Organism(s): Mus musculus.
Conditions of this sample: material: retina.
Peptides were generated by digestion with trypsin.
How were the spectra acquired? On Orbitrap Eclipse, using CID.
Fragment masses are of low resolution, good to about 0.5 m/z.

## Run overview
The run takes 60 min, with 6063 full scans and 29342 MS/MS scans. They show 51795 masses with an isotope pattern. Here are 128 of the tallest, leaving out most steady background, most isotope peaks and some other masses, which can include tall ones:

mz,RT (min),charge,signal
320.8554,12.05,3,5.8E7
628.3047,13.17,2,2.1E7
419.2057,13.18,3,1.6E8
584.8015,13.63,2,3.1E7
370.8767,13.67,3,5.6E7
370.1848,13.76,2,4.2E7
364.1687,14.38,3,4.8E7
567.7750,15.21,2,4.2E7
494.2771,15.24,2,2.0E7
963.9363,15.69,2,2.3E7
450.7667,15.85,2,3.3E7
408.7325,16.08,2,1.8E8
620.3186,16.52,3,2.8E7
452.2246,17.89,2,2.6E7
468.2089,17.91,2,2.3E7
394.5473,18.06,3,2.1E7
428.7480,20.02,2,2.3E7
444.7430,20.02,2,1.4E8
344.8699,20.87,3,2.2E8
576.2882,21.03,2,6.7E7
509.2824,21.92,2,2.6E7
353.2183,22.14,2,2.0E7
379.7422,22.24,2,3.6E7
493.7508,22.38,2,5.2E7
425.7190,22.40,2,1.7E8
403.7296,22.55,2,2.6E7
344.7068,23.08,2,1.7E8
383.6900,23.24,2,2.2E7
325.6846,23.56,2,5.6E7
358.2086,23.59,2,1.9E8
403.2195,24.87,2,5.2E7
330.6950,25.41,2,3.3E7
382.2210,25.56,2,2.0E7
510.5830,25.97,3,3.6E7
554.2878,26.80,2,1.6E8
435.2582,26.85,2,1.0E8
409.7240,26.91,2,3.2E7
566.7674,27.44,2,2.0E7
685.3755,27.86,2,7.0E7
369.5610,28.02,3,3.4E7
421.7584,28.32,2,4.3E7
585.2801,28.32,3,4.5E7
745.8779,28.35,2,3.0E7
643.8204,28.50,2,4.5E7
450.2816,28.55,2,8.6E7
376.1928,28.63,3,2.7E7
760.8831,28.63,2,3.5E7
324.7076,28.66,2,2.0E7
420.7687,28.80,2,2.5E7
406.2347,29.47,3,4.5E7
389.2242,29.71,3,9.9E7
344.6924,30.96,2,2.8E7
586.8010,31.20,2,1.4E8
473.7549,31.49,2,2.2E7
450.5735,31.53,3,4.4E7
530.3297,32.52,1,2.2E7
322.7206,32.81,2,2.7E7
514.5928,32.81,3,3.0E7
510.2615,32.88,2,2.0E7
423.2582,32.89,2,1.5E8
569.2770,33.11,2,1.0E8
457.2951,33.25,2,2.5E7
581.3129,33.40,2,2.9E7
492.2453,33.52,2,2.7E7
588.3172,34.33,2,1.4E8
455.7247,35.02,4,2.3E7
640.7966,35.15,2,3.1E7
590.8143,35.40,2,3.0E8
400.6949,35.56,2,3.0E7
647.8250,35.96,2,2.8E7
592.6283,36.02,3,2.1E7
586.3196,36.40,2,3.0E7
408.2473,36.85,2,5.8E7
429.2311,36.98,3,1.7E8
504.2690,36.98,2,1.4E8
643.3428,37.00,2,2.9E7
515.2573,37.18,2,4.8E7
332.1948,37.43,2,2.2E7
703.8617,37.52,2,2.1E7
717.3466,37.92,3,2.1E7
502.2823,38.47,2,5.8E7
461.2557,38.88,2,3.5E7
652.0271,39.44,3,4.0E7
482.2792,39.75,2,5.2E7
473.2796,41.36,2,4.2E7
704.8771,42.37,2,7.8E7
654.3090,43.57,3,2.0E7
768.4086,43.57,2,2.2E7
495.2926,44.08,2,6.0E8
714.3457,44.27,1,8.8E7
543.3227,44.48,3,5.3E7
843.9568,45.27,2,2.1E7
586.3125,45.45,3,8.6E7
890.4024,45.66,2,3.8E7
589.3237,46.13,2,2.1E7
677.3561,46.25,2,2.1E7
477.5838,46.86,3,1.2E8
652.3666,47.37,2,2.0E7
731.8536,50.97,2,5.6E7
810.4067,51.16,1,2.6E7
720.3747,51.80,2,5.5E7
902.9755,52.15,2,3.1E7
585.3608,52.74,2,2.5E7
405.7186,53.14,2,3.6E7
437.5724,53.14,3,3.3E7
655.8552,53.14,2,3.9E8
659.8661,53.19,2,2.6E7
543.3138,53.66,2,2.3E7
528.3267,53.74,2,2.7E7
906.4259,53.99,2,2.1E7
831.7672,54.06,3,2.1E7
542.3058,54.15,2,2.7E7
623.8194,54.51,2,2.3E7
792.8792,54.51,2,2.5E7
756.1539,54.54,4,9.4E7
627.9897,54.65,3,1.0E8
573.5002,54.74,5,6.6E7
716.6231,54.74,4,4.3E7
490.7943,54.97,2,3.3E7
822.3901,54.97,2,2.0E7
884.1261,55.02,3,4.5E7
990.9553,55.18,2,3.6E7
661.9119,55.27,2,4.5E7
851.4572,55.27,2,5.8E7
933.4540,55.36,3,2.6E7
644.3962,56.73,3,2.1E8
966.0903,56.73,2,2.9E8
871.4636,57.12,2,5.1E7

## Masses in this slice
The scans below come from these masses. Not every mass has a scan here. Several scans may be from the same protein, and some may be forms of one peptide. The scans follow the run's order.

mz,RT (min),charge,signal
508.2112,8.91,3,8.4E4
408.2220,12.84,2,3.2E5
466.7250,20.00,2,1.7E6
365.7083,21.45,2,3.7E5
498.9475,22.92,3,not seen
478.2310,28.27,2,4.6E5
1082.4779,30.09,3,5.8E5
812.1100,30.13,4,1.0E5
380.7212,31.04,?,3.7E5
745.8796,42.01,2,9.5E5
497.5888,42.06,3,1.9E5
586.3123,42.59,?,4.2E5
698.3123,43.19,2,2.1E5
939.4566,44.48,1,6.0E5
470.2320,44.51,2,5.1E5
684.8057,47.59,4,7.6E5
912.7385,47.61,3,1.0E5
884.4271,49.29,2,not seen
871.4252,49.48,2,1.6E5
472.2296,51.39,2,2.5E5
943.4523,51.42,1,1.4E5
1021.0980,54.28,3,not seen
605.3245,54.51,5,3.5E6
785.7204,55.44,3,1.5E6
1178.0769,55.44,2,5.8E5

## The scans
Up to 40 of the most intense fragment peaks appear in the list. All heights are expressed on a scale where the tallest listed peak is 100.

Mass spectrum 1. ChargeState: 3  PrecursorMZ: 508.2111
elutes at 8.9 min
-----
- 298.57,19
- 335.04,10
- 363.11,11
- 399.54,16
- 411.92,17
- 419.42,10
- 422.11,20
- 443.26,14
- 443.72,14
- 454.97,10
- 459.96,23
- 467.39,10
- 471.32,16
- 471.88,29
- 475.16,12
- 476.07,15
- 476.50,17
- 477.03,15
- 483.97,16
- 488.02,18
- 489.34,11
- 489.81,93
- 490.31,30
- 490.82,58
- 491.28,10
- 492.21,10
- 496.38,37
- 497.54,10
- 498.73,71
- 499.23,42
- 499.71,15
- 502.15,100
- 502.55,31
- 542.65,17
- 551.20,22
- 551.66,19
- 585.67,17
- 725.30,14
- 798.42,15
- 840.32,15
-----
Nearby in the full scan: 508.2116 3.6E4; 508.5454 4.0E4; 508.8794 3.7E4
Sequences that fit:
1) HVSSNASDSESSC[Carbamidomethyl]R - 0.99
Fragment assignments:
335.04	y_2
399.54	b_8^2
422.11	y_3
443.26	b_9^2
498.73	b_10-H2O^2
502.15	precursor-H2O^3
551.20	b_11^2
725.30	y_6
798.42	b_8
840.32	y_7

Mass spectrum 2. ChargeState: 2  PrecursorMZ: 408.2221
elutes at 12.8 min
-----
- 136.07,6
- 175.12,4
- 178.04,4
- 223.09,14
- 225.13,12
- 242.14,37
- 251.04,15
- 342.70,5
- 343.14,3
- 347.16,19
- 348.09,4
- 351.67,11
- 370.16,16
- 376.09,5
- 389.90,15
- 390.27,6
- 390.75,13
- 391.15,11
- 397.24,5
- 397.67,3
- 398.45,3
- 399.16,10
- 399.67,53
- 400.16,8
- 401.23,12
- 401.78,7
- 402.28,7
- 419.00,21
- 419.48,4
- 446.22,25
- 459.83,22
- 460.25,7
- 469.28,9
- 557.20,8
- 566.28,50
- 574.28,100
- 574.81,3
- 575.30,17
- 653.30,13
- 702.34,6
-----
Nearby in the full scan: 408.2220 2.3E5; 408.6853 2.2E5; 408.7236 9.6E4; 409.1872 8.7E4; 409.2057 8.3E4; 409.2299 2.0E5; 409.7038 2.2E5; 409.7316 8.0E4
Sequences that fit:
1) IQQVGDR - 0.99
Fragment assignments:
175.12	y_1
225.13	b_2-NH3
242.14	b_2
342.70	y_6-H2O^2
347.16	y_3
351.67	y_6^2
370.16	b_3
399.67	precursor-H2O^2
446.22	y_4
469.28	b_4
557.20	y_5-NH3
574.28	y_5
702.34	y_6

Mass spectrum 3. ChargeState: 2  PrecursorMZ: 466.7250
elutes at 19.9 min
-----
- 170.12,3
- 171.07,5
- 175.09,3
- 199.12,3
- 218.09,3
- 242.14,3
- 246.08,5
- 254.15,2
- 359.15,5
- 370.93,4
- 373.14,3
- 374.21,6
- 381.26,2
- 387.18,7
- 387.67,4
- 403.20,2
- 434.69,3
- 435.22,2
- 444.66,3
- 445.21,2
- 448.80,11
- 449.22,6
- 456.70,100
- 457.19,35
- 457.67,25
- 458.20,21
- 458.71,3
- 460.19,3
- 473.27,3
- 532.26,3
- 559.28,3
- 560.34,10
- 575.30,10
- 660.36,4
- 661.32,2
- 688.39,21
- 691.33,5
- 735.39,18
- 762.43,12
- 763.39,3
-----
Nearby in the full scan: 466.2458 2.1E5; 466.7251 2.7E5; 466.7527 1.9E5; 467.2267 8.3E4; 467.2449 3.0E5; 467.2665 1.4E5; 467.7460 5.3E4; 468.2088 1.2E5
Sequences that fit:
1) SSPSGASSPR - 0.55
Fragment assignments: no assignments

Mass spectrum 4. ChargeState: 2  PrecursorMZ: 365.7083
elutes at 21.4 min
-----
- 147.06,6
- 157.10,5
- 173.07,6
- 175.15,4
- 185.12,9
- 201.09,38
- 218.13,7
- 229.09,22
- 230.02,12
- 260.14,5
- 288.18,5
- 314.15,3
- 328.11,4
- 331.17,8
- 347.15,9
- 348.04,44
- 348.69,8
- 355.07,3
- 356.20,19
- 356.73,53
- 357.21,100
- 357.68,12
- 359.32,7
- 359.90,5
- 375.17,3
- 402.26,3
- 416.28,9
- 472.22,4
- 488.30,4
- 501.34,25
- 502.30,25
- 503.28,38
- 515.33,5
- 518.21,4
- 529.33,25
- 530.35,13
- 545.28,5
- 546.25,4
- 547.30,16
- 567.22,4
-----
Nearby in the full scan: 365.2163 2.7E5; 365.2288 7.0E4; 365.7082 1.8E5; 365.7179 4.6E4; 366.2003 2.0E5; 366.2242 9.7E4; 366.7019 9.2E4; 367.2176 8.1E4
Sequences that fit:
1) EALQAAK - 0.45
Fragment assignments:
147.06	y_1
173.07	a_2
201.09	b_2
218.13	y_2
314.15	b_3
356.73	precursor-H2O^2
567.22	b_6-NH3

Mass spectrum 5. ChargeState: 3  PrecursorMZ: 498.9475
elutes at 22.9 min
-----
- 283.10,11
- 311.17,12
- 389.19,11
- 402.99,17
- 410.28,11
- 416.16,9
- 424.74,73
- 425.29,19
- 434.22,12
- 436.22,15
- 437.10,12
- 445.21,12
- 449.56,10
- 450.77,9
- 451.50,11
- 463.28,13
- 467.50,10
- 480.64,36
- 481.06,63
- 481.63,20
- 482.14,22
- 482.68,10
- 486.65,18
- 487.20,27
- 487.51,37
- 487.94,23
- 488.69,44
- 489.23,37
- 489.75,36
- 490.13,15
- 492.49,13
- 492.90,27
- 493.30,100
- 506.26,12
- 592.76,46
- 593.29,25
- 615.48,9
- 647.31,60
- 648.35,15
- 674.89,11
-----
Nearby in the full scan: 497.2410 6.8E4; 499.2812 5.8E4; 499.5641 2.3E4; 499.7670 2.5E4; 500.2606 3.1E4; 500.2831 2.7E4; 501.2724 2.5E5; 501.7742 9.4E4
Sequences that fit:
1) IEPPKSVPSQEKR - 0.35
Fragment assignments:
424.74	b_8^2
493.30	precursor-H2O^3
647.31	y_5
648.35	y_5+i

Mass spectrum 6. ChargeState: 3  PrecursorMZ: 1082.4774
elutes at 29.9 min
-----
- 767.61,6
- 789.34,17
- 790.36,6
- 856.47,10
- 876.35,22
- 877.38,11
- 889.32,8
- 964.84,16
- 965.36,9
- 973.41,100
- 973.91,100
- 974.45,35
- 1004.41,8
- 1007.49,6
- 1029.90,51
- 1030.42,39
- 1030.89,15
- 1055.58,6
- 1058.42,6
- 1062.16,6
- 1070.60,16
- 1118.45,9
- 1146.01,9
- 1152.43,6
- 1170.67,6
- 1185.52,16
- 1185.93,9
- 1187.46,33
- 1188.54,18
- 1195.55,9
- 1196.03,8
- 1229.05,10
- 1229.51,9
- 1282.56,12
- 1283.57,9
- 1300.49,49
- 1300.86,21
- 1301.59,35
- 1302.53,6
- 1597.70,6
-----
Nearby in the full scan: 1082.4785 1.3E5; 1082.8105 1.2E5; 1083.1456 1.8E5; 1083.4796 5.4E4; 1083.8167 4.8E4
Sequences that fit:
1) QADVADQQTTELPAENGETENQSPASEEEK - 0.90
Fragment assignments:
789.34	y_7
856.47	b_16^2 or b_8
876.35	y_8
877.38	y_8+i
889.32	y_16^2
973.41	y_18^2
1004.41	y_9
1029.90	y_19^2
1055.58	b_20-H2O^2
1058.42	b_10
1118.45	y_10
1185.52	b_22^2
1187.46	b_11
1188.54	b_11+i
1195.55	y_22^2
1229.05	b_23^2
1282.56	b_12-H2O
1300.49	b_12
1597.70	b_15

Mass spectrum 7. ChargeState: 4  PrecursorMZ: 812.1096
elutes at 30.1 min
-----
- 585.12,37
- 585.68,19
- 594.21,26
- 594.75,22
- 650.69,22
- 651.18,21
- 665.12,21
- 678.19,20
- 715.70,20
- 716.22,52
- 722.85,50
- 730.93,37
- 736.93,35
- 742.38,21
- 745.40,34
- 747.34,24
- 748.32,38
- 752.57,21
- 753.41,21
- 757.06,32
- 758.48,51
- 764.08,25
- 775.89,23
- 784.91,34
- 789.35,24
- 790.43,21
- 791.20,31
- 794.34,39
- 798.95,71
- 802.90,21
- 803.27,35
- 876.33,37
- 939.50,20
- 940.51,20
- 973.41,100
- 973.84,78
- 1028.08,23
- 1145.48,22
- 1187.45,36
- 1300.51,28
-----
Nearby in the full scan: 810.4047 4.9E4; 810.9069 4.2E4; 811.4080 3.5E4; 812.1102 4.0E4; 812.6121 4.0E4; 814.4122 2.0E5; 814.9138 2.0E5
Same neutral mass as scan 6, at another charge and at about the same time. The peaks in common include scan 6's b_11, b_12, y_7, y_8 and y_18^2.
Sequences that fit:
1) QADVADQQTTELPAENGETENQSPASEEEK - 0.60
Fragment assignments:
789.35	y_7
876.33	y_8
939.50	b_9-H2O
940.51	b_18-H2O^2 or b_9-NH3
973.41	y_18^2
1145.48	y_21^2
1187.45	b_11
1300.51	b_12

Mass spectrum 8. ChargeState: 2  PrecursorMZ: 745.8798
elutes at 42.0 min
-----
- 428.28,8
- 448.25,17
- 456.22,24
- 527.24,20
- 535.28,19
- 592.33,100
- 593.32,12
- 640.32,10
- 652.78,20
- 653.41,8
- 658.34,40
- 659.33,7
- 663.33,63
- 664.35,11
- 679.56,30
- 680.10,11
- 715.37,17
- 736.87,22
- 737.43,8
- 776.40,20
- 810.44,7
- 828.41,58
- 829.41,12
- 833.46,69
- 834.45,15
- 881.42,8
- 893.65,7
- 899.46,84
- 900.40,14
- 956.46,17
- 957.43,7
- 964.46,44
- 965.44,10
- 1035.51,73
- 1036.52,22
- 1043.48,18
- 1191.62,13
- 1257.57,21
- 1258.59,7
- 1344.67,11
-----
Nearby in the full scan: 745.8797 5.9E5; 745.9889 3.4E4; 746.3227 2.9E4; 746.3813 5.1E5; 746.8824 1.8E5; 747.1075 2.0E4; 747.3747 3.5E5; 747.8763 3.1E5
Sequences that fit:
1) ADIGVAMGIAGSDVSK - 0.99
Fragment assignments:
428.28	a_5
448.25	y_4
456.22	b_5
527.24	b_6
535.28	y_5
592.33	y_6
593.32	y_6+i
640.32	b_7-H2O
652.78	y_14^2
658.34	b_7
659.33	b_7+i
663.33	y_7
664.35	y_7+i
715.37	b_8
736.87	precursor-H2O^2
776.40	y_8
810.44	b_9-H2O
828.41	b_9
829.41	b_9+i
833.46	y_9
834.45	y_9+i
881.42	b_10-H2O
899.46	b_10
900.40	b_10+i
956.46	b_11
957.43	b_11+i
964.46	y_10
965.44	y_10+i
1035.51	y_11
1036.52	y_11+i
1043.48	b_12
1191.62	y_13
1257.57	b_14
1258.59	b_14+i
1344.67	b_15

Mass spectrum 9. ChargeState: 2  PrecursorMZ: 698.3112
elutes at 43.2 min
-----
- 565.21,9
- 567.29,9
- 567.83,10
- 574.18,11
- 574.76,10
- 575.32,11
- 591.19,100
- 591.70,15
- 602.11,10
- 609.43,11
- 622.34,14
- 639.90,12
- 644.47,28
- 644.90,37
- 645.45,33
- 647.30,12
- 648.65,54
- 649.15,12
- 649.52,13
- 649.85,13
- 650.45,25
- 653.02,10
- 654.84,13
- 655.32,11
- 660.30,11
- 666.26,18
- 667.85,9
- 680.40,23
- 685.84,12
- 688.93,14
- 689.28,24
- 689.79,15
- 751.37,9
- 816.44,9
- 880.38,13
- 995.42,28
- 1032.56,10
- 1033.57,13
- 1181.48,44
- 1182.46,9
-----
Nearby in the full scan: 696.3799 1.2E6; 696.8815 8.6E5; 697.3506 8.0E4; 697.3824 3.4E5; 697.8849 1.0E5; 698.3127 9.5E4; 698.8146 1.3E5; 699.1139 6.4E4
Sequences that fit:
1) TLWDEEDFQGR - 0.99
Fragment assignments:
591.19	y_9^2
622.34	y_5
645.45	b_5
689.28	precursor-H2O^2
751.37	y_6
880.38	y_7
995.42	y_8
1181.48	y_9
1182.46	y_9+i

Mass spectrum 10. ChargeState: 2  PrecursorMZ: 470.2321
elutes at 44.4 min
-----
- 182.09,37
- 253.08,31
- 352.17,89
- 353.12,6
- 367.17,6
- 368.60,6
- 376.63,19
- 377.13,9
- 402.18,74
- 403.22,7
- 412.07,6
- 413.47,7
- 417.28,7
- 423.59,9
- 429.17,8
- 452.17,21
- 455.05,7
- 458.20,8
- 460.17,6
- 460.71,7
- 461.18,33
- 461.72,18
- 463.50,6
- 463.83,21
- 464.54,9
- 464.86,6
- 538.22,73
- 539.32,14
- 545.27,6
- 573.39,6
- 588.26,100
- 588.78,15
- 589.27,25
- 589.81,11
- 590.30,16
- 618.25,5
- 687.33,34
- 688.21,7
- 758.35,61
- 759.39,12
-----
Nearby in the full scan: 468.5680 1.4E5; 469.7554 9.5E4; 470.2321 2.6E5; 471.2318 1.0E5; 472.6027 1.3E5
Sequences that fit:
1) VSSGAWVAY - 0.98
Fragment assignments:
182.09	y_1
253.08	y_2
352.17	y_3
353.12	y_3+i
402.18	b_5
403.22	b_5+i
461.18	precursor-H2O^2
538.22	y_4
539.32	y_4+i
588.26	b_6
687.33	b_7
688.21	b_7+i
758.35	b_8
759.39	b_8+i

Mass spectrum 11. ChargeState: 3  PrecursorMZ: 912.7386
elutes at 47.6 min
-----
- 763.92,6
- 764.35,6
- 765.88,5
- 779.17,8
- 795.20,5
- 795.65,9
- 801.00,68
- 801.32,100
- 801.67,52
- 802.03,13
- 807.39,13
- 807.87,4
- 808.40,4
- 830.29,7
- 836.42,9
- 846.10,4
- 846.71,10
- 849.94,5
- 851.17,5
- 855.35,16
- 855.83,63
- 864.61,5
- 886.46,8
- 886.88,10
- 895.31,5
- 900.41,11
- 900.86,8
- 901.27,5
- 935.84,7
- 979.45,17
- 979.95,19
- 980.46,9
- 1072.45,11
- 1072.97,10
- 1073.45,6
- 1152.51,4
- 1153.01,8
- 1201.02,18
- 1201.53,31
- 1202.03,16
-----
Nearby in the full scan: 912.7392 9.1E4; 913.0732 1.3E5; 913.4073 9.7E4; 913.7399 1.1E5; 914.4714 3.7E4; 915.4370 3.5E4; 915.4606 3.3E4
Sequences that fit:
1) GDYPC[Carbamidomethyl]WSAWSGSSGHHSNQLLSFR - 0.90
Fragment assignments:
763.92	y_14^2
779.17	b_6
801.32	y_21^3
807.39	y_15^2
855.83	y_22^3
886.88	b_16^2
900.41	y_16^2
979.95	y_18^2
1072.45	y_19^2
1153.01	y_20^2
1201.53	y_21^2

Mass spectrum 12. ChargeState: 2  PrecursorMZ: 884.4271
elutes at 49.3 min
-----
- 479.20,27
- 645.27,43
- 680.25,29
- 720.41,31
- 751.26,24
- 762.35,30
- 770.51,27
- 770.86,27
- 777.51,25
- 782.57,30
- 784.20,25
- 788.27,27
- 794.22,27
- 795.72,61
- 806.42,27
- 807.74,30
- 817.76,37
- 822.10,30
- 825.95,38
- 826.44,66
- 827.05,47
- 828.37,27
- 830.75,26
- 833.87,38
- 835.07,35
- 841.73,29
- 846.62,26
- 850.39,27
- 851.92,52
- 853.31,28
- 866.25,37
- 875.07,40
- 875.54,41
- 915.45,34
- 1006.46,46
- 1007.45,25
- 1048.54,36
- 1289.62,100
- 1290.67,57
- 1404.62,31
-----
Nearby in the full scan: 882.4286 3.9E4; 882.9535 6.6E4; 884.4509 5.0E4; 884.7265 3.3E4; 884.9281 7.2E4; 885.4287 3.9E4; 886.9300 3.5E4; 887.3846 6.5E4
Sequences that fit:
1) YSIDPSVVNISDEMAK - 0.90
Fragment assignments:
479.20	b_4
645.27	b_6-H2O or y_12^2
680.25	y_6
762.35	b_7
875.54	precursor-H2O^2
1006.46	y_9
1007.45	y_9+i
1289.62	y_12
1404.62	y_13

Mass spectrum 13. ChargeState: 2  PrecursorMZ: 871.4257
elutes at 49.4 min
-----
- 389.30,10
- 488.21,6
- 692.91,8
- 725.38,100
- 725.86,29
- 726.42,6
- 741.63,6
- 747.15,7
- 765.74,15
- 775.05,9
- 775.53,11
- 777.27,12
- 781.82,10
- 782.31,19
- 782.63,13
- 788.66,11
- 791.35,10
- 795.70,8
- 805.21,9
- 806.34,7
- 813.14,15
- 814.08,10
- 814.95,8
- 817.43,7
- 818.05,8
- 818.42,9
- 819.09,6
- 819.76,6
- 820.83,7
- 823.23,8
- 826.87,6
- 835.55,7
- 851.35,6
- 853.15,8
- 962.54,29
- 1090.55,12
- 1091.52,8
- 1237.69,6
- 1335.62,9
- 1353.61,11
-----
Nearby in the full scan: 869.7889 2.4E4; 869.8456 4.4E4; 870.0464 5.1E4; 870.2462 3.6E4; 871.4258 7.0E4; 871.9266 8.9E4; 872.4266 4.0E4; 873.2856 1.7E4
Sequences that fit:
1) EYPDFQGQQFILEK - 0.90
Fragment assignments:
389.30	y_3
488.21	b_4-NH3
725.38	y_12^2
962.54	y_8
1090.55	y_9
1091.52	y_9+i
1237.69	y_10
1335.62	b_11-H2O or y_11-NH3
1353.61	b_11

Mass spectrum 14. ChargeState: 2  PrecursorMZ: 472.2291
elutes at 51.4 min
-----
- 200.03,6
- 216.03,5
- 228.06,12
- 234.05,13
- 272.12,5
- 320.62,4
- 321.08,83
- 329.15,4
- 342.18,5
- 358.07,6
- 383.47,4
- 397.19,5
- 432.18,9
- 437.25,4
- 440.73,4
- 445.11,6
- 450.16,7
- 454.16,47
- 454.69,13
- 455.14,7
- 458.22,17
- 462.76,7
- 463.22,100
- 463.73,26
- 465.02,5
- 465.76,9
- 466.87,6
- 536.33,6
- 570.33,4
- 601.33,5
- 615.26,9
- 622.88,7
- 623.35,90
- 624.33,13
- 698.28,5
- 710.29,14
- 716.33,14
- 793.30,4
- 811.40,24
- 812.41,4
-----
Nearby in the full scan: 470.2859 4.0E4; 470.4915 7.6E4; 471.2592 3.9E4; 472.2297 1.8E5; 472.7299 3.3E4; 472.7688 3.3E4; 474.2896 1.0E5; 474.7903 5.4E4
Sequences that fit:
1) NITFFSTN - 0.99
Fragment assignments:
200.03	a_2
216.03	y_2-H2O
228.06	b_2
234.05	y_2
321.08	y_3
329.15	b_3
450.16	y_4-H2O
458.22	b_4-H2O
463.22	precursor-H2O^2
615.26	y_5
623.35	b_5
624.33	b_5+i
698.28	y_6-H2O
710.29	b_6
716.33	y_6
793.30	b_7-H2O
811.40	b_7

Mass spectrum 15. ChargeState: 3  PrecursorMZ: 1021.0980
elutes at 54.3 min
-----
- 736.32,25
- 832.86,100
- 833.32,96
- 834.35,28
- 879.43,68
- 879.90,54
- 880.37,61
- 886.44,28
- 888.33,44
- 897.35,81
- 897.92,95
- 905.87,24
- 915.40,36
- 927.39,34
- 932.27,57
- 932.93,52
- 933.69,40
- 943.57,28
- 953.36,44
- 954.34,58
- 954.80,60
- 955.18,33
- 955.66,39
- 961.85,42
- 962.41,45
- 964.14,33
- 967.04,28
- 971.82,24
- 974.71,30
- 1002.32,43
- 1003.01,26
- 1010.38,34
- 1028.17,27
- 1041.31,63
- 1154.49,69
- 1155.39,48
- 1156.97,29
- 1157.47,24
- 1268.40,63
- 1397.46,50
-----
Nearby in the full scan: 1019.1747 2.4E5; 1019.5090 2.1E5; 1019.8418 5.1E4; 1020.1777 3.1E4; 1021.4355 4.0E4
Sequences that fit:
1) TSESSEEFLEEEPEQGVIDFEDESGDK - 0.90
Fragment assignments:
832.86	y_15^2
897.35	y_16^2 or b_8
954.80	b_17^2
962.41	y_17^2
1010.38	b_9
1041.31	y_9
1154.49	y_10
1155.39	y_10+i
1156.97	y_20^2
1268.40	b_11
1397.46	b_12

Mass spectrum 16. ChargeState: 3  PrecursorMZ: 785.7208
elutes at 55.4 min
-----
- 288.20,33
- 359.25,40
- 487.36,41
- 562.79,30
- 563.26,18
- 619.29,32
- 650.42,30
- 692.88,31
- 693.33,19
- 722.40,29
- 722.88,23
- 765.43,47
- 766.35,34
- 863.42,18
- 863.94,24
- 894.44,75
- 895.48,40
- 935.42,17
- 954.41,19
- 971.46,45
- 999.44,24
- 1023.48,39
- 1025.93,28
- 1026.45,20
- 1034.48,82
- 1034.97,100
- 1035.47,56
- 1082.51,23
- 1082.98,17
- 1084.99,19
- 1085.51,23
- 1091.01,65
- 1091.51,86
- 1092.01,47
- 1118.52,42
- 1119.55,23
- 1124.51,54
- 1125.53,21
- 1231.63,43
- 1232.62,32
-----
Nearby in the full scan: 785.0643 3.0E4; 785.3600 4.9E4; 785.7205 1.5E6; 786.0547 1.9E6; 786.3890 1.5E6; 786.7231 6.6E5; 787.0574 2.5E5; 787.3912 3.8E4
Sequences that fit:
1) SVNESLNNLFITEEDYQALR - 0.99
Fragment assignments:
288.20	y_2
359.25	y_3
487.36	y_4
562.79	y_9^2
619.29	y_10^2
650.42	y_5
692.88	y_11^2
722.40	b_13-H2O^2
765.43	y_6
863.42	y_14^2
894.44	y_7
895.48	y_7+i
935.42	b_16^2
954.41	b_9-NH3
971.46	b_9
999.44	b_17^2
1023.48	y_8
1025.93	b_18-H2O^2 or b_18-NH3^2
1034.97	b_18^2
1082.51	b_19-H2O^2 or b_19-NH3^2
1085.51	y_18^2
1091.51	b_19^2
1118.52	b_10
1119.55	b_10+i
1124.51	y_9
1125.53	y_9+i
1231.63	b_11
1232.62	b_11+i

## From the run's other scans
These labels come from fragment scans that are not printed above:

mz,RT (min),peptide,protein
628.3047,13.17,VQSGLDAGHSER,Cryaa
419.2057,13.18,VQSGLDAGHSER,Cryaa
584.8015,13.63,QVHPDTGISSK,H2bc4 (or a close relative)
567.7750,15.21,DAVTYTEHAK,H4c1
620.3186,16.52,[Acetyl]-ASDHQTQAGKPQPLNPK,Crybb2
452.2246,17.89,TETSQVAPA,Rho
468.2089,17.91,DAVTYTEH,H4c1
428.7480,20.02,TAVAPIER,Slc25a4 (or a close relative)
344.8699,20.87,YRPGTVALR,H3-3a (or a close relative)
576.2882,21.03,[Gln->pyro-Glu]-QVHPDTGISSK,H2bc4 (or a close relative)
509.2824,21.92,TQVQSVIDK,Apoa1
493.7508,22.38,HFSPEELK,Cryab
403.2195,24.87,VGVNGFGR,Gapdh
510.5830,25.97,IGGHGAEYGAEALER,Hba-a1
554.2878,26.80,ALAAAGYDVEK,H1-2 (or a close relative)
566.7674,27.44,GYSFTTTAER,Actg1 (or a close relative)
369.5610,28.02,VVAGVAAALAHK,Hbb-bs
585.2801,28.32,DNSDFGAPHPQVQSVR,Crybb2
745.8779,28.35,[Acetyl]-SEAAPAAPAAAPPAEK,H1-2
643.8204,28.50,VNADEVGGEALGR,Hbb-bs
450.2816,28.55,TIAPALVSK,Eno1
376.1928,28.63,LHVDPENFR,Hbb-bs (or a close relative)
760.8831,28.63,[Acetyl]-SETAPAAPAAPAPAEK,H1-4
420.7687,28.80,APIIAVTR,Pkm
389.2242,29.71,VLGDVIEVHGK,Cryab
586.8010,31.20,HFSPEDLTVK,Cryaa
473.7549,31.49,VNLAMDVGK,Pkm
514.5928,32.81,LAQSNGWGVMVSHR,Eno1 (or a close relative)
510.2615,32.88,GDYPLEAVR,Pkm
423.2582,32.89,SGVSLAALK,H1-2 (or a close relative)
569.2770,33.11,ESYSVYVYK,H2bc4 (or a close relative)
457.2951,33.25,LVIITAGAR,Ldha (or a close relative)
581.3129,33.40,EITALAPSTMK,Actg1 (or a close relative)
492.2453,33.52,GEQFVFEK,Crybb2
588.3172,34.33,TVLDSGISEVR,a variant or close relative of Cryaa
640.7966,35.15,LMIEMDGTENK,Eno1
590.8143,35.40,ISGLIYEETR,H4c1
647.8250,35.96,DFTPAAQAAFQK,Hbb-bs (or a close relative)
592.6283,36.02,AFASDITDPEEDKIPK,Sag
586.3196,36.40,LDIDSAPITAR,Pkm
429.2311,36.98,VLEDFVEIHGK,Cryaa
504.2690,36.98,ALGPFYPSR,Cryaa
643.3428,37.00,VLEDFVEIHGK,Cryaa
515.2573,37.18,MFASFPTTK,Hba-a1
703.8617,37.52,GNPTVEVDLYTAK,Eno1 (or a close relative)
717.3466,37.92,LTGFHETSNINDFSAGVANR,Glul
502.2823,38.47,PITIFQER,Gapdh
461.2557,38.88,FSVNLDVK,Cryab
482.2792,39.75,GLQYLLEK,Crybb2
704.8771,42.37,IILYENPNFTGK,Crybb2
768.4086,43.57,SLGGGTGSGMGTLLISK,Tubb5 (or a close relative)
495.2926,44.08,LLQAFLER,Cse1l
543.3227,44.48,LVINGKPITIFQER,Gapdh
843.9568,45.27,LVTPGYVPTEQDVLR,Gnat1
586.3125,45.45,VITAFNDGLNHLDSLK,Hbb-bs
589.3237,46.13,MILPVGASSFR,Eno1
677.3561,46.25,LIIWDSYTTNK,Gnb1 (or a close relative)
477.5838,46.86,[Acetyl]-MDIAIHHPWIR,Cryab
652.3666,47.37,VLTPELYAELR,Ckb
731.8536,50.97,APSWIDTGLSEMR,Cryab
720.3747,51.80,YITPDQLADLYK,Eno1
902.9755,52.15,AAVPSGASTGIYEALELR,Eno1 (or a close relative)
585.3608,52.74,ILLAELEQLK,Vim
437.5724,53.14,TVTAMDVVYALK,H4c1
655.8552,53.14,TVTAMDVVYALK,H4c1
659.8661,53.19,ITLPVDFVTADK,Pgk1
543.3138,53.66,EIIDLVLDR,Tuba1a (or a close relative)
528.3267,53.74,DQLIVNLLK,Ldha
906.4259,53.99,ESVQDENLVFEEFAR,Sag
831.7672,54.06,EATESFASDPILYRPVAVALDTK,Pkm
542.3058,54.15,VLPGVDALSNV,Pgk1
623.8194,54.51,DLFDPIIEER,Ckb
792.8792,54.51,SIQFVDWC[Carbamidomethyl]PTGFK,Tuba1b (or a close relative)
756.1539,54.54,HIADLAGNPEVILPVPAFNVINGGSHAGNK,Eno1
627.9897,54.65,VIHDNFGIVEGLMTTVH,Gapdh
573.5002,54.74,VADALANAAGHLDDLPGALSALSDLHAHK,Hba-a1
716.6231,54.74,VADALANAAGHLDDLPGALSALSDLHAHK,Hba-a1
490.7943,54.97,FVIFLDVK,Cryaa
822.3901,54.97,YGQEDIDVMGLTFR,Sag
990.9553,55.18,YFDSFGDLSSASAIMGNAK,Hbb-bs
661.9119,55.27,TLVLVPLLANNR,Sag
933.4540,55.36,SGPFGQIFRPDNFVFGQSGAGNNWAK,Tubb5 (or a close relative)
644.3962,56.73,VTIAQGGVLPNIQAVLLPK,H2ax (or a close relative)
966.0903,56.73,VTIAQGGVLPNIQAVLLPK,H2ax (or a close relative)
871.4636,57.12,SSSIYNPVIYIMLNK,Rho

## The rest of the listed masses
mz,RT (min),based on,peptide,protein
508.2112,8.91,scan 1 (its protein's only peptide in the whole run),HVSSNASDSESSC[Carbamidomethyl]R,Dlg2 (rests on one peptide)
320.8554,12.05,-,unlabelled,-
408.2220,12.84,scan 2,IQQVGDR,Cltc
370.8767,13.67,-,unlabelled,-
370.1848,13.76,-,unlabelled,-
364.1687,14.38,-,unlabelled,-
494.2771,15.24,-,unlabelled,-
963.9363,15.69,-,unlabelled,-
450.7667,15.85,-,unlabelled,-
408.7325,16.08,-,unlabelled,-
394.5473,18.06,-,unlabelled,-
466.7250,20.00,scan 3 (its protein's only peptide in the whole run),SSPSGASSPR (uncertain),"Mycbp2, if the peptide is right (rests on one peptide)"
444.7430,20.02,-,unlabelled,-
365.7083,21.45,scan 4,EALQAAK (only a guess),"Tpr (or a close relative), if the peptide is right"
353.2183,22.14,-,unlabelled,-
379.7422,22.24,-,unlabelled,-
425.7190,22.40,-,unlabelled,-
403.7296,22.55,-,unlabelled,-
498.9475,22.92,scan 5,IEPPKSVPSQEKR (only a guess),"Slc4a7, if the peptide is right"
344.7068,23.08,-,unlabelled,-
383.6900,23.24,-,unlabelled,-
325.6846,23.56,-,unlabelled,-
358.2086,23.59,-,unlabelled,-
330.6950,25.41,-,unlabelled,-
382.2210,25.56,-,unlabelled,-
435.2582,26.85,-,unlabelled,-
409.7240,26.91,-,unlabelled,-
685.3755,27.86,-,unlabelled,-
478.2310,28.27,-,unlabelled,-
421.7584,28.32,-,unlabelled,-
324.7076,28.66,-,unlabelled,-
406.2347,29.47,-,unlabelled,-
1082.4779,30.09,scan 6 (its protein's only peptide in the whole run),QADVADQQTTELPAENGETENQSPASEEEK,Hmgn1 (rests on one peptide)
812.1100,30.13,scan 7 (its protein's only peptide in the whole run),QADVADQQTTELPAENGETENQSPASEEEK (uncertain),"Hmgn1, if the peptide is right (rests on one peptide)"
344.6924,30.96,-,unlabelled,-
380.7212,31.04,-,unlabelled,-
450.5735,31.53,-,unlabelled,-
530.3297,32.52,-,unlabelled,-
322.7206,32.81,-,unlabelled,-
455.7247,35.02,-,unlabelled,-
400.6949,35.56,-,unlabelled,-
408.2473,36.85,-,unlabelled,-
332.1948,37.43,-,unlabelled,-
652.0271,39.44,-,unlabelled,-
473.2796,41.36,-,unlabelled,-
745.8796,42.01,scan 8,ADIGVAMGIAGSDVSK,Atp1a3
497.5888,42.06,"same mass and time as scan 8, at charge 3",ADIGVAMGIAGSDVSK,Atp1a3
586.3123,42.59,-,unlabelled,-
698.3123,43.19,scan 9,TLWDEEDFQGR,Cryba2
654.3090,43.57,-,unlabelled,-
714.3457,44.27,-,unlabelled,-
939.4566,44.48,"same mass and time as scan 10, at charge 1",VSSGAWVAY,Cryba2
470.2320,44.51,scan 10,VSSGAWVAY,Cryba2
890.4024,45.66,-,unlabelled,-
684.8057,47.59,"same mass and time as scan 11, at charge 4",GDYPC[Carbamidomethyl]WSAWSGSSGHHSNQLLSFR,Cryba2
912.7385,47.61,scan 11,GDYPC[Carbamidomethyl]WSAWSGSSGHHSNQLLSFR,Cryba2
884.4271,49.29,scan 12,YSIDPSVVNISDEMAK,Slc4a7
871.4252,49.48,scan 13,EYPDFQGQQFILEK,Cryba2
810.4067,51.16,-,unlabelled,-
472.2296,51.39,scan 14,NITFFSTN,Atp1a3
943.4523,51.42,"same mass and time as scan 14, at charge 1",NITFFSTN,Atp1a3
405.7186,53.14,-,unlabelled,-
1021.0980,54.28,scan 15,TSESSEEFLEEEPEQGVIDFEDESGDK,Fam169a
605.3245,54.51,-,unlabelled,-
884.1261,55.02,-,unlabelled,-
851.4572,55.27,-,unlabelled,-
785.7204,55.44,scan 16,SVNESLNNLFITEEDYQALR,Cltc
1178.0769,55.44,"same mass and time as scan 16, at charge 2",SVNESLNNLFITEEDYQALR,Cltc

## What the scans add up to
- Scans 2 and 16: 2 peptides of Clathrin heavy chain 1 (Cltc, Q68FD5). These scans cover residues 1198-1204 and 1462-1481 of its 1675 residues.
- Scans 8 and 14: 2 peptides of Sodium/potassium-transporting ATPase subunit alpha-3 (Atp1a3, Q6PIC6). These scans cover residues 231-238 and 718-733 of its 1013 residues.
- Scans 9, 10, 11 and 13: 4 peptides of Beta-crystallin A2 (Cryba2, Q9JJV1). These scans cover residues 15-25, 59-96 and 145-153 of its 197 residues.